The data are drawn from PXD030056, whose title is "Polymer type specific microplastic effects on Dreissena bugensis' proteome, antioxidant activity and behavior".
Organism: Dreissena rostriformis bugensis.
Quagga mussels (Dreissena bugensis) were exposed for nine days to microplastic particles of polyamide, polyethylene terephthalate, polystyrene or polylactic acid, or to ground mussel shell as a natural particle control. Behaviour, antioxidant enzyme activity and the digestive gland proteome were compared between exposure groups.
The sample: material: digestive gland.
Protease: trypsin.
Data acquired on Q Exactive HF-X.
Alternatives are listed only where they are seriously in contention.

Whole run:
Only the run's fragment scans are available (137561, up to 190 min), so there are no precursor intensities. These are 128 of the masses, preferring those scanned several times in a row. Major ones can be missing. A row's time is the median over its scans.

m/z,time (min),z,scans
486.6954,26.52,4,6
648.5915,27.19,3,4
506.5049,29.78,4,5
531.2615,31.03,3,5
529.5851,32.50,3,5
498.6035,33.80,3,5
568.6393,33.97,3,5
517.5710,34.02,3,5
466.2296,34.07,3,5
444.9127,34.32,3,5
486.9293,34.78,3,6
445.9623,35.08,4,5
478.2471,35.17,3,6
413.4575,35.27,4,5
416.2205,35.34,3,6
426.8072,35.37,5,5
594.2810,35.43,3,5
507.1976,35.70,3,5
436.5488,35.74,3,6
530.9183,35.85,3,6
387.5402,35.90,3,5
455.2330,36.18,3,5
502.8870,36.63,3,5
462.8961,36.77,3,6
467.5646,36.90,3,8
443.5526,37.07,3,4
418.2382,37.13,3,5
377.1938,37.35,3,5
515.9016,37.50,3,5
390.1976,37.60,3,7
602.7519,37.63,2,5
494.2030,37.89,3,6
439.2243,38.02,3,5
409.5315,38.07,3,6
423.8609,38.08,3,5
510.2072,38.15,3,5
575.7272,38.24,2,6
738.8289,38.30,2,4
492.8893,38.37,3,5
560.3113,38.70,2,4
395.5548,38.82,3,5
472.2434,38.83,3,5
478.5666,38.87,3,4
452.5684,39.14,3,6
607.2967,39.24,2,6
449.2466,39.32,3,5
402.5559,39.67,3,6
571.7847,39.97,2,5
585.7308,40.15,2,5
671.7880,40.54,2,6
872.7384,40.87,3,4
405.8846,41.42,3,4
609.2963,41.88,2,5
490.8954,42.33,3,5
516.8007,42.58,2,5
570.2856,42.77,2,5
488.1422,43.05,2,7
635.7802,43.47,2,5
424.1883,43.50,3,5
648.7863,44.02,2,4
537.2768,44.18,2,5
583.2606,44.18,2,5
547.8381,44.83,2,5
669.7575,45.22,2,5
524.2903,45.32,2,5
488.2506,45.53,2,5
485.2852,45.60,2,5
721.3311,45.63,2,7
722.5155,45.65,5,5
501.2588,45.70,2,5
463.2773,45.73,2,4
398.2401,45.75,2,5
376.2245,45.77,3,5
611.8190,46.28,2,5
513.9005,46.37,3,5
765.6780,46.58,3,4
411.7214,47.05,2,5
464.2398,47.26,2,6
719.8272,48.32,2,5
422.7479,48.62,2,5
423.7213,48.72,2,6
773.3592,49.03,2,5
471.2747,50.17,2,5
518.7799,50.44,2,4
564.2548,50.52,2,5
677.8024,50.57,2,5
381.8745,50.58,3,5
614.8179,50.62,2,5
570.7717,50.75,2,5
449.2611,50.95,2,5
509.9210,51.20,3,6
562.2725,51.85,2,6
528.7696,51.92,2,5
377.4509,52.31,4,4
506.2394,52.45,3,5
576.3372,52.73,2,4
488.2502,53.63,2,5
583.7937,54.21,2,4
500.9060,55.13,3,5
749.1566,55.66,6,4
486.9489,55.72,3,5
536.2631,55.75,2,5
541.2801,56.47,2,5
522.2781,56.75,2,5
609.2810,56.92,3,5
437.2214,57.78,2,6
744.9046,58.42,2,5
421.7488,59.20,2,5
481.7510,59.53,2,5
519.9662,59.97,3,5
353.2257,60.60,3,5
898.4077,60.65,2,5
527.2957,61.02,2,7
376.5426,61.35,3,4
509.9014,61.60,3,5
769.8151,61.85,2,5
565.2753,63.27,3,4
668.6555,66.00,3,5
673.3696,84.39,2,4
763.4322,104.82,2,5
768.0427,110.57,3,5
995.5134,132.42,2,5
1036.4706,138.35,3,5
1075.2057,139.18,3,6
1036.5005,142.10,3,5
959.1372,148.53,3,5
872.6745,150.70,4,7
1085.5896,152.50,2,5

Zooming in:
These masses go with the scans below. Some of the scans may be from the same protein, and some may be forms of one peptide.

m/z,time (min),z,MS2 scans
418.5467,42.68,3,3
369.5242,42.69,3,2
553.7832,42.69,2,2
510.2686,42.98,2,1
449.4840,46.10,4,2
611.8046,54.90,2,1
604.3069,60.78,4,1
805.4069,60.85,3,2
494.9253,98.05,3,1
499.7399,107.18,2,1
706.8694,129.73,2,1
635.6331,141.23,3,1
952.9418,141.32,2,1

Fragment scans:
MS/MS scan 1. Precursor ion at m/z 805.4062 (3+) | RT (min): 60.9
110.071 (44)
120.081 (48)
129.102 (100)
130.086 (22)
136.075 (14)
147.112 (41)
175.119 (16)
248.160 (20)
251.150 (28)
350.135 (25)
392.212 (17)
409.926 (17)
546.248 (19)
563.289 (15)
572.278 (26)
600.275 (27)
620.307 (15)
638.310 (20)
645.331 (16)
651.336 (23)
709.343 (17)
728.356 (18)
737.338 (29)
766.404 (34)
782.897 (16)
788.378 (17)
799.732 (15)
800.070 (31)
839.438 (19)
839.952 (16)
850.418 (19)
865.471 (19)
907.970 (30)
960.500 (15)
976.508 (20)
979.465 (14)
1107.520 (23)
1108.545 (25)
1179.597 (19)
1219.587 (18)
Peak identities: y1+ +K = 147.112, y5+ = 638.310, y6+ +K = 766.404, y7+ +V = 865.471, y9+ +DQ = 1108.545, y10+ +A = 1179.597, y14++ = 782.897, y15++ +L = 839.438, y16++ +H = 907.970, y17++ +H = 976.508, b3+ +FSD = 350.135, b5+ +LH = 600.275, b6+ +H = 737.338, b7+ +L = 850.418, b8+ +E = 979.465, b10+ +GA = 1107.520, b17++ = 960.500, y1-H2O+ = 129.102, y1-NH3+ = 130.086, y5-H2O+ = 620.307, a5+ = 572.278, a6+ = 709.343, prec-NH3+++ = 799.732, internal LH = 251.150, immonium H = 110.071, immonium F = 120.081, prec-NH3+++ iso1 = 800.070
Peptide: FSDLHHLEGAKADQVKE(+14.02)NFSK
Confidence: moderate, 70%
Also possible: none of these, very low, 30%
Protein: EF-hand domain-containing protein (DPMN_065614, A0A9D3YXI5, Dreissena polymorpha), if the peptide is right

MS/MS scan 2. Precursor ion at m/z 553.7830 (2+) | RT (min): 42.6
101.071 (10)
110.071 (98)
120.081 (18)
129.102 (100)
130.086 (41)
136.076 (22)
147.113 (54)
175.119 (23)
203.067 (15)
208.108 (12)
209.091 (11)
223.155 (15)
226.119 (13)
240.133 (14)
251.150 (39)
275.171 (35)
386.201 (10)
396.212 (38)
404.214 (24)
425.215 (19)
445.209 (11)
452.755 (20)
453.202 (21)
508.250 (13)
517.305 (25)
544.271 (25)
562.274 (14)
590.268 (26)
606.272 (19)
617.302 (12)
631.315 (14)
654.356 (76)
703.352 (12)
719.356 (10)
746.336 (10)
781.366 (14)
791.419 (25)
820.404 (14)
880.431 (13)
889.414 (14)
Peak identities: y1+ +K = 147.113, y3+ +GA = 275.171, y4+ +E = 404.214, y5+ +L = 517.305, y6+ +H = 654.356, y7+ +H = 791.419, y7++ = 396.212, y8++ +L = 452.755, b2+ +SD = 203.067, b5+ +LHH = 590.268, b6+ +L = 703.352, b8+ +EG = 889.414, b8++ = 445.209, y1-H2O+ = 129.102, y1-NH3+ = 130.086, y4-H2O+ = 386.201, a5+ = 562.274, internal LH-CO = 223.155, internal LH = 251.150, immonium H = 110.071
Peptide: SDLHHLEGAK
Confidence: very high, 99%
Also possible: none
Protein: EF-hand domain-containing protein (DPMN_065614, A0A9D3YXI5, Dreissena polymorpha)

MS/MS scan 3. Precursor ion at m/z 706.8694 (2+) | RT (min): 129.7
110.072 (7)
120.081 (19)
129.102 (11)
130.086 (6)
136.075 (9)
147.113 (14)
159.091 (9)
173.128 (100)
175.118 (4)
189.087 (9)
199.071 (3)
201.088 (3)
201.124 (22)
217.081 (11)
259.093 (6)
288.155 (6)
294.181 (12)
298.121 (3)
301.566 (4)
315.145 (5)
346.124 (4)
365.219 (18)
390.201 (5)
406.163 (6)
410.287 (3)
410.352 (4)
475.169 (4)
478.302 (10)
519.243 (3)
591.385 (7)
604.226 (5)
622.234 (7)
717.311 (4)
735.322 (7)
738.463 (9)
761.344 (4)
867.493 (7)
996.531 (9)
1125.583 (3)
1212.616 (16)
Peak identities: -
Peptide: no reliable match

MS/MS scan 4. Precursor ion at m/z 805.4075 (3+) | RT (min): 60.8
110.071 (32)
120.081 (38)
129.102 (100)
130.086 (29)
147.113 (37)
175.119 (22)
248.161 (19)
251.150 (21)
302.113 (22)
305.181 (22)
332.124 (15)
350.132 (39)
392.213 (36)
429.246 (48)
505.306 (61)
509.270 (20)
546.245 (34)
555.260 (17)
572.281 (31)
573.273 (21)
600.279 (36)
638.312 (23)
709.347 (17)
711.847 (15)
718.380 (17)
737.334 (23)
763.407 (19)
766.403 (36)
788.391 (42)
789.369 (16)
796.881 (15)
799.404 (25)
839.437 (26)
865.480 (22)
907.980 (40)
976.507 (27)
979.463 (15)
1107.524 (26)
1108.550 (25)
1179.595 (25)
Peak identities: -
Peptide: none found

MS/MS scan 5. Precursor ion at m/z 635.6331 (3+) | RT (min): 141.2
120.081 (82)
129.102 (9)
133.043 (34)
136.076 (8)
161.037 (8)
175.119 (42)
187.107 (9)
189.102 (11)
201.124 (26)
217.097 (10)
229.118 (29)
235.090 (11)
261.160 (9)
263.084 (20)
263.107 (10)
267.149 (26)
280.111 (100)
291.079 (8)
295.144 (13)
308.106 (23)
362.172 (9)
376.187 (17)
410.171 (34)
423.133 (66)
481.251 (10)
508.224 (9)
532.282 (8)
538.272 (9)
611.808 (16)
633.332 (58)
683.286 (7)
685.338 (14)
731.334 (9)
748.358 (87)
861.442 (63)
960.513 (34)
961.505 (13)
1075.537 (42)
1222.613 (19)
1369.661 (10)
Peak identities: y1+ +R = 175.119, y4+ +NKD = 532.282, y5+ +T = 633.332, y6+ +D = 748.358, y7+ +I = 861.442, y8+ +V = 960.513, y9+ +D = 1075.537, y9++ = 538.272, y10+ +F = 1222.613, y10++ = 611.808, y11++ +F = 685.338, b2+ +C(+57.02)F = 308.106, b3+ +N(+0.98) = 423.133, b5+ +IF = 683.286, y6-NH3+ = 731.334, a1+ = 133.043, a2+ = 280.111, internal N(+0.98)I-CO = 201.124, internal N(+0.98)I = 229.118, internal IF = 261.160, internal FF-CO = 267.149, internal FF = 295.144, internal FDV = 362.172, internal FN(+0.98)I = 376.187, internal FFD = 410.171, immonium F = 120.081
Peptide: C(+57.02)FN(+0.98)IFFDVIDTNKDR
Confidence: very high, 99%
Also possible: none
Protein: EF-hand domain-containing protein (DPMN_065614, A0A9D3YXI5, Dreissena polymorpha)

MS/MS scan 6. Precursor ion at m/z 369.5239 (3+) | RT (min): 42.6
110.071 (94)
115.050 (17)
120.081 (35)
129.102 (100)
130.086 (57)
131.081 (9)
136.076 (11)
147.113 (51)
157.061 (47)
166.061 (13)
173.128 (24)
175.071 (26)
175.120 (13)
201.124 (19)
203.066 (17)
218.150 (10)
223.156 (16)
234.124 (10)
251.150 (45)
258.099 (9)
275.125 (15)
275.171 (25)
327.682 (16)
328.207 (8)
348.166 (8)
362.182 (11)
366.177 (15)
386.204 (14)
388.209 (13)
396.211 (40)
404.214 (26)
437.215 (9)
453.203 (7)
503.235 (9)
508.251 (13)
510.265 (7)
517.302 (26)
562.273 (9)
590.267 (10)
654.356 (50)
Same neutral mass as scan 2, at another charge and at about the same time. Recurring here: scan 2's b2+, b5+, y1+, y3+, y4+, y5+, y6+ and y7++.
Peak identities: y1+ +K = 147.113, y2+ +A = 218.150, y3+ +G = 275.171, y4+ +E = 404.214, y5+ +L = 517.302, y6+ +H = 654.356, y6++ = 327.682, y7++ +H = 396.211, y9++ +DL = 510.265, b2+ +SD = 203.066, b5+ +LHH = 590.267, y1-H2O+ = 129.102, y1-NH3+ = 130.086, y2-NH3+ = 201.124, y4-H2O+ = 386.204, a2+ = 175.071, a5+ = 562.273, internal LH-CO = 223.156, internal LH = 251.150, internal HH = 275.125, internal DLH = 366.177, internal LHH = 388.209, internal HLEG = 437.215, internal DLHH = 503.235, immonium H = 110.071
Peptide: SDLHHLEGAK
Confidence: very high, 99%
Also possible: none
Protein: EF-hand domain-containing protein (DPMN_065614, A0A9D3YXI5, Dreissena polymorpha)

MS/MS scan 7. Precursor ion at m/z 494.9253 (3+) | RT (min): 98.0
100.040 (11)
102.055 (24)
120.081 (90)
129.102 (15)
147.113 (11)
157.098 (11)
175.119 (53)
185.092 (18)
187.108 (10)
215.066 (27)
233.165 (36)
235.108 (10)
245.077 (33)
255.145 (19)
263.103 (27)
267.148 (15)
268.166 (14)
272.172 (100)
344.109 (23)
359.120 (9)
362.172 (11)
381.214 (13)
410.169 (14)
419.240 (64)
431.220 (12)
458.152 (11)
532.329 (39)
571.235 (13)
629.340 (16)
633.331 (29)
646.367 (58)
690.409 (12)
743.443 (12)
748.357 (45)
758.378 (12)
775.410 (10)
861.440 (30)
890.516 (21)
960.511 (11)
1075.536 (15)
Relative to scan 5, the neutral mass is about 422.12 Da lighter. Shared peaks include scan 5's y1+, y5+, y6+, y7+, y8+ and y9+.
Peak identities: y1+ +R = 175.119, y5+ = 633.331, y6+ +D = 748.357, y7+ +I = 861.440, y7++ = 431.220, y8+ +V = 960.511, y9+ +D = 1075.536, a2+ = 233.165, internal FDV = 362.172, internal FFD = 410.169, immonium F = 120.081
Peptide: IFFDVIDTNKDR
Confidence: very high, 99%
Also possible: none
Protein: EF-hand domain-containing protein (DPMN_065614, A0A9D3YXI5, Dreissena polymorpha)

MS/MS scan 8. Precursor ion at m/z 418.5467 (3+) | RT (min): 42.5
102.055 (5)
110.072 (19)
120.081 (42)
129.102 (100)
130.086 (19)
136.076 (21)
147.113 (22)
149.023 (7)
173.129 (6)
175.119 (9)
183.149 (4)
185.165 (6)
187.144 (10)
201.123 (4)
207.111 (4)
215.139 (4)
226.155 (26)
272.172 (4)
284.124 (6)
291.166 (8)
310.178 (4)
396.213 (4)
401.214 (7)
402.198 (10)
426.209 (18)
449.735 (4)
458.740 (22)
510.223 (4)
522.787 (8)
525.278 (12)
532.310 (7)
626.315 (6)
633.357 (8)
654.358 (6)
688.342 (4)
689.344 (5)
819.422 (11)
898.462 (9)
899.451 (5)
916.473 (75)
Against scan 2, the neutral mass is about 147.07 Da heavier. Shared peaks include scan 2's y1+, y6+ and y7++.
Peak identities: y1+ +K = 147.113, y6+ = 654.358, y7++ +H = 396.213, y1-H2O+ = 129.102, y1-NH3+ = 130.086, y2-NH3+ = 201.123, a2+ = 207.111, immonium E = 102.055, immonium H = 110.072, immonium F = 120.081
Peptide: FSDLHHLEGAK
Confidence: high, 90%
Also possible: none
Protein: EF-hand domain-containing protein (DPMN_065614, A0A9D3YXI5, Dreissena polymorpha)

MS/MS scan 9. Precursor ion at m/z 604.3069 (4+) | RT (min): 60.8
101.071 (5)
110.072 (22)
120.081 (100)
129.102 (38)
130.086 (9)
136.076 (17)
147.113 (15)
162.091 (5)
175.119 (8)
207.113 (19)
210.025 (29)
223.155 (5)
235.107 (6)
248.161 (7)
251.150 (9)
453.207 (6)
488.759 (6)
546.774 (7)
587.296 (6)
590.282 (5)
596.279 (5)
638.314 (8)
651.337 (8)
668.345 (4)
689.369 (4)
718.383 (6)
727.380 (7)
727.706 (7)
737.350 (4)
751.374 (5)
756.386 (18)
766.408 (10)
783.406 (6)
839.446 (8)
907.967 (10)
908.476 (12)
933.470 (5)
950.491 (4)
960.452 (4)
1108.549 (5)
Peak identities: y1+ +K = 147.113, y5+ = 638.314, y6+ +K = 766.408, y9+ +DQV = 1108.549, y13++ = 718.383, y15++ +LE = 839.446, y16++ +H = 907.967, y17+++ +H = 651.337, y19+++ +DL = 727.380, y20+++ +S = 756.386, b2+ +FS = 235.107, b6+ = 737.350, b19+++ = 727.706, y1-H2O+ = 129.102, y1-NH3+ = 130.086, y8-NH3++ = 488.759, a2+ = 207.113, internal LH-CO = 223.155, internal LH = 251.150, internal SDLH = 453.207, immonium Q = 101.071, immonium H = 110.072, immonium F = 120.081, y16++ iso1 = 908.476
Peptide: FSDLHHLEGAKADQVKE(+14.02)NFSK
Confidence: moderate, 70%
Also possible: none of these, very low, 30%
Protein: EF-hand domain-containing protein (DPMN_065614, A0A9D3YXI5, Dreissena polymorpha), if the peptide is right

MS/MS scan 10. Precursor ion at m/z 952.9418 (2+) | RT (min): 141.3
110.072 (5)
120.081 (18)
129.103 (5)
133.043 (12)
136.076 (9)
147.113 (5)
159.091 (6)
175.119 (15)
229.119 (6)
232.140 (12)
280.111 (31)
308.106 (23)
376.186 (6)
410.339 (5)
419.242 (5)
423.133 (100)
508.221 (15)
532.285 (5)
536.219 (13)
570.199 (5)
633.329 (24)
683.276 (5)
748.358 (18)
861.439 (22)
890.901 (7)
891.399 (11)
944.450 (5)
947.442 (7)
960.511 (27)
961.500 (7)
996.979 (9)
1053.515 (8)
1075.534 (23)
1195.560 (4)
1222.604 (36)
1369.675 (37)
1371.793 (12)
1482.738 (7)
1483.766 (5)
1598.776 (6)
Same neutral mass as scan 5, in a different charge state and at about the same time. Shared peaks include scan 5's y1+, y4+, y5+, y6+, y7+, y8+, y9+ and y10+.
Peak identities: y1+ +R = 175.119, y4+ +NKD = 532.285, y5+ +T = 633.329, y6+ +D = 748.358, y7+ +I = 861.439, y8+ +V = 960.511, y9+ +D = 1075.534, y10+ +F = 1222.604, y11+ +F = 1369.675, b2+ +C(+57.02)F = 308.106, b3+ +N(+0.98) = 423.133, b4+ +I = 536.219, a1+ = 133.043, a2+ = 280.111, a4+ = 508.221, internal N(+0.98)I = 229.119, internal FN(+0.98)I = 376.186, immonium F = 120.081
Peptide: C(+57.02)FN(+0.98)IFFDVIDTNKDR
Confidence: very high, 99%
Also possible: none
Protein: EF-hand domain-containing protein (DPMN_065614, A0A9D3YXI5, Dreissena polymorpha)

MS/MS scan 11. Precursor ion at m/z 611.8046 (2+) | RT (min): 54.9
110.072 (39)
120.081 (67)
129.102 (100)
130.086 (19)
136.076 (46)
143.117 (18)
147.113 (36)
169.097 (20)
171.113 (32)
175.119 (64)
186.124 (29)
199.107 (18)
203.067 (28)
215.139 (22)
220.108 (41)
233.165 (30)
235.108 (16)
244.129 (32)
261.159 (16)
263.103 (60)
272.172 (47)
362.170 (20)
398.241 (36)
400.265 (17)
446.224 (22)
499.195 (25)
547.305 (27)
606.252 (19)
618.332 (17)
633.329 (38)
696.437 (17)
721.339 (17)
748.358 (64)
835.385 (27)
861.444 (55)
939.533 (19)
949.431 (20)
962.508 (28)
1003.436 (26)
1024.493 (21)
Against scan 7, the neutral mass is about 260.16 Da lighter. Recurring here: that scan's y1+, y5+, y6+ and y7+.
Peak identities: y1+ +R = 175.119, y5+ = 633.329, y6+ +D = 748.358, y7+ +I = 861.444, b2+ +FD = 263.103, b3+ +V = 362.170, a2+ = 235.108, immonium F = 120.081
Peptide: FDVIDTNKDR
Confidence: very high, 99%
Also possible: none
Protein: EF-hand domain-containing protein (DPMN_065614, A0A9D3YXI5, Dreissena polymorpha)

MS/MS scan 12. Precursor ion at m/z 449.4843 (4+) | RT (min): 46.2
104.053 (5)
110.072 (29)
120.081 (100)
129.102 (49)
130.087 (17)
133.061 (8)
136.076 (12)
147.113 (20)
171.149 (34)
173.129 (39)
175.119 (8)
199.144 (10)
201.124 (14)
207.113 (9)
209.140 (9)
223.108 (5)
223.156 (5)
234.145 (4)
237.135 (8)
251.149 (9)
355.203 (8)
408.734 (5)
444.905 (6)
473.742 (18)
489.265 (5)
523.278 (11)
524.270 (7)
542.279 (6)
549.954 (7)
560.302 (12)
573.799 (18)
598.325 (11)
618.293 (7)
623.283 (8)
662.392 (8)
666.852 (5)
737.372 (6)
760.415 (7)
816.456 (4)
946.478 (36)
Peak identities: y1+ +K = 147.113, y4+ +DQV = 489.265, y5+ +A = 560.302, y8+ +GAK = 816.456, y8++ = 408.734, y11++ +HLE = 598.325, y12++ +H = 666.852, y12+++ = 444.905, y15+++ +SDL = 549.954, y1-H2O+ = 129.102, y1-NH3+ = 130.087, a2+ = 207.113, immonium H = 110.072, immonium F = 120.081
Peptide: FSDLHHLEGAKADQVK
Confidence: high, 90%
Also possible: none
Protein: EF-hand domain-containing protein (DPMN_065614, A0A9D3YXI5, Dreissena polymorpha)

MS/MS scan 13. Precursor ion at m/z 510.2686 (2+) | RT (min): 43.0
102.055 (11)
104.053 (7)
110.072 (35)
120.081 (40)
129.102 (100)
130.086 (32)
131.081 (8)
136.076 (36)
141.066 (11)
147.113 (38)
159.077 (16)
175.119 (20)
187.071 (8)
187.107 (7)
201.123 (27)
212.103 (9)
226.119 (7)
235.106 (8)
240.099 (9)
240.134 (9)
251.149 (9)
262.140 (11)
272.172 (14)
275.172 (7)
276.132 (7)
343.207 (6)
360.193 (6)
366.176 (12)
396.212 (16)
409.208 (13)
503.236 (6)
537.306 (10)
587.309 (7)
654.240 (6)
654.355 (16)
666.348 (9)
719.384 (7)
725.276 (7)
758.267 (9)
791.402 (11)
Compared with scan 6, this peptide measures about 87.03 Da lighter. Recurring here: that scan's y1+, y3+, y6+ and y7++. Moved by the same mass: that scan's b5+ to 503.236 (b4+ here).
Peak identities: y1+ +K = 147.113, y3+ +GA = 275.172, y6+ +HLE = 654.355, y7++ +H = 396.212, b3+ +DLH = 366.176, b4+ +H = 503.236, y1-H2O+ = 129.102, y1-NH3+ = 130.086, a2+ = 201.123, immonium E = 102.055, immonium H = 110.072
Peptide: DLHHLEGAK
Confidence: very high, 99%
Also possible: none
Protein: EF-hand domain-containing protein (DPMN_065614, A0A9D3YXI5, Dreissena polymorpha)

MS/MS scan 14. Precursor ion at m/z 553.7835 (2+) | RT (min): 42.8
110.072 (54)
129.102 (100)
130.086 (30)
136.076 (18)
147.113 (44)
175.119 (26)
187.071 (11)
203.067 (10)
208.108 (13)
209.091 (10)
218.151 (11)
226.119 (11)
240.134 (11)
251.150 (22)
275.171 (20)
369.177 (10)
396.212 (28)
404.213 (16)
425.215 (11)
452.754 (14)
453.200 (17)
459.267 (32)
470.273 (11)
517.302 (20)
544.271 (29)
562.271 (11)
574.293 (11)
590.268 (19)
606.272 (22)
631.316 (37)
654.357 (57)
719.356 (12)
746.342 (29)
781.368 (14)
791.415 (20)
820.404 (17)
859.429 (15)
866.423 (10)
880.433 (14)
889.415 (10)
The same precursor as scan 2 and at about the same time. Recurring here: that scan's y1+, y3+, y4+, y5+, y6+, y7+, y7++ and y8++.
Peak identities: y1+ +K = 147.113, y2+ +A = 218.151, y3+ +G = 275.171, y4+ +E = 404.213, y5+ +L = 517.302, y6+ +H = 654.357, y7+ +H = 791.415, y7++ = 396.212, y8++ +L = 452.754, b2+ +SD = 203.067, b5+ +LHH = 590.268, b8+ +LEG = 889.415, y1-H2O+ = 129.102, y1-NH3+ = 130.086, a5+ = 562.271, internal EG = 187.071, internal LH = 251.150, immonium H = 110.072
Peptide: SDLHHLEGAK
Confidence: very high, 99%
Also possible: none
Protein: EF-hand domain-containing protein (DPMN_065614, A0A9D3YXI5, Dreissena polymorpha)

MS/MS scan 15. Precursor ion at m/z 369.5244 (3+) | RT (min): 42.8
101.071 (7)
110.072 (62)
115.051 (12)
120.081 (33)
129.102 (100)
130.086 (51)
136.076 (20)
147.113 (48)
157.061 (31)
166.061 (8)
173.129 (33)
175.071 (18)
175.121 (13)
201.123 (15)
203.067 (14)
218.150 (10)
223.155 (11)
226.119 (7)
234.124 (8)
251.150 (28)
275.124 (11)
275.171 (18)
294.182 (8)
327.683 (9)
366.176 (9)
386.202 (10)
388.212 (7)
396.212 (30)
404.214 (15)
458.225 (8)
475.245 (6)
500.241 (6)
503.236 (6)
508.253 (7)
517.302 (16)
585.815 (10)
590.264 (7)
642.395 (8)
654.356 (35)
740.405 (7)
Same neutral mass as scan 2, at another charge and at about the same time. Recurring here: scan 2's b2+, b5+, y1+, y3+, y4+, y5+, y6+ and y7++.
Peak identities: y1+ +K = 147.113, y2+ +A = 218.150, y3+ +G = 275.171, y4+ +E = 404.214, y5+ +L = 517.302, y6+ +H = 654.356, y6++ = 327.683, y7++ +H = 396.212, b2+ +SD = 203.067, b5+ +LHH = 590.264, y1-H2O+ = 129.102, y1-NH3+ = 130.086, y2-NH3+ = 201.123, y4-H2O+ = 386.202, a2+ = 175.071, internal LH-CO = 223.155, internal LH = 251.150, internal HH = 275.124, internal DLH = 366.176, internal LHH = 388.212, internal DLHH = 503.236, immonium H = 110.072
Peptide: SDLHHLEGAK
Confidence: very high, 99%
Also possible: none
Protein: EF-hand domain-containing protein (DPMN_065614, A0A9D3YXI5, Dreissena polymorpha)

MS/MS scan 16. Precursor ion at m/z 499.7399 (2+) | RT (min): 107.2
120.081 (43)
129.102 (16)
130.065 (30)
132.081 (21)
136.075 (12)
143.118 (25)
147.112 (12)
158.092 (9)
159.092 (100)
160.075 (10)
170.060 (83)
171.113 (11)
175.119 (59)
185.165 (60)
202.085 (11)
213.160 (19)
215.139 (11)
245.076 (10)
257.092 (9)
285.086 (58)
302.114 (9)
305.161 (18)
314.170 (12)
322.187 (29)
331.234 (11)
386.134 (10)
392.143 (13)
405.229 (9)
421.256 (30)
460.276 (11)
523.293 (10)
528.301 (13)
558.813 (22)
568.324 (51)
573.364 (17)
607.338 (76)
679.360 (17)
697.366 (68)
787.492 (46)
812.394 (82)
Peak identities: y1+ +R = 175.119, y2+ +F = 322.187, y3+ +V = 421.256, y4+ +F = 568.324, y5+ +E = 697.366, y6+ +D = 812.394, b2+ +WD = 302.114, y1-NH3+ = 158.092, y2-NH3+ = 305.161, y5-H2O+ = 679.360, internal DE = 245.076, internal DEF = 392.143, immonium F = 120.081, immonium W = 159.092
Peptide: WDEFVFR
Confidence: very high, 99%
Also possible: none
Protein: EF-hand domain-containing protein (DPMN_065614, A0A9D3YXI5, Dreissena polymorpha)

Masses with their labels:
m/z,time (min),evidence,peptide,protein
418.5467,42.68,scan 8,FSDLHHLEGAK,EF-hand domain-containing protein (A0A9D3YXI5)
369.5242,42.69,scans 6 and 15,SDLHHLEGAK,EF-hand domain-containing protein (A0A9D3YXI5)
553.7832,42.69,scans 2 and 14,SDLHHLEGAK,EF-hand domain-containing protein (A0A9D3YXI5)
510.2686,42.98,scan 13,DLHHLEGAK,EF-hand domain-containing protein (A0A9D3YXI5)
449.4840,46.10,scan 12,FSDLHHLEGAKADQVK,EF-hand domain-containing protein (A0A9D3YXI5)
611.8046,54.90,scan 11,FDVIDTNKDR,EF-hand domain-containing protein (A0A9D3YXI5)
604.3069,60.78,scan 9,FSDLHHLEGAKADQVKE(+14.02)NFSK (uncertain),"EF-hand domain-containing protein (A0A9D3YXI5), if the peptide is right"
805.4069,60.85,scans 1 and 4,FSDLHHLEGAKADQVKE(+14.02)NFSK (uncertain),"EF-hand domain-containing protein (A0A9D3YXI5), if the peptide is right"
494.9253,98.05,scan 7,IFFDVIDTNKDR,EF-hand domain-containing protein (A0A9D3YXI5)
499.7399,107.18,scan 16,WDEFVFR,EF-hand domain-containing protein (A0A9D3YXI5)
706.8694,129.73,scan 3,unassigned,-
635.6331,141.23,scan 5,C(+57.02)FN(+0.98)IFFDVIDTNKDR,EF-hand domain-containing protein (A0A9D3YXI5)
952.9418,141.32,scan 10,C(+57.02)FN(+0.98)IFFDVIDTNKDR,EF-hand domain-containing protein (A0A9D3YXI5)

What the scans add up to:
- Scans 2, 5, 6, 7, 8, 10, 11, 12, 13, 14, 15 and 16: 8 peptides of EF-hand domain-containing protein (DPMN_065614, A0A9D3YXI5, Dreissena polymorpha). These scans cover residues 37-52, 59-65 and 98-112 of its 180 residues. Scans 1 and 9 may belong here too.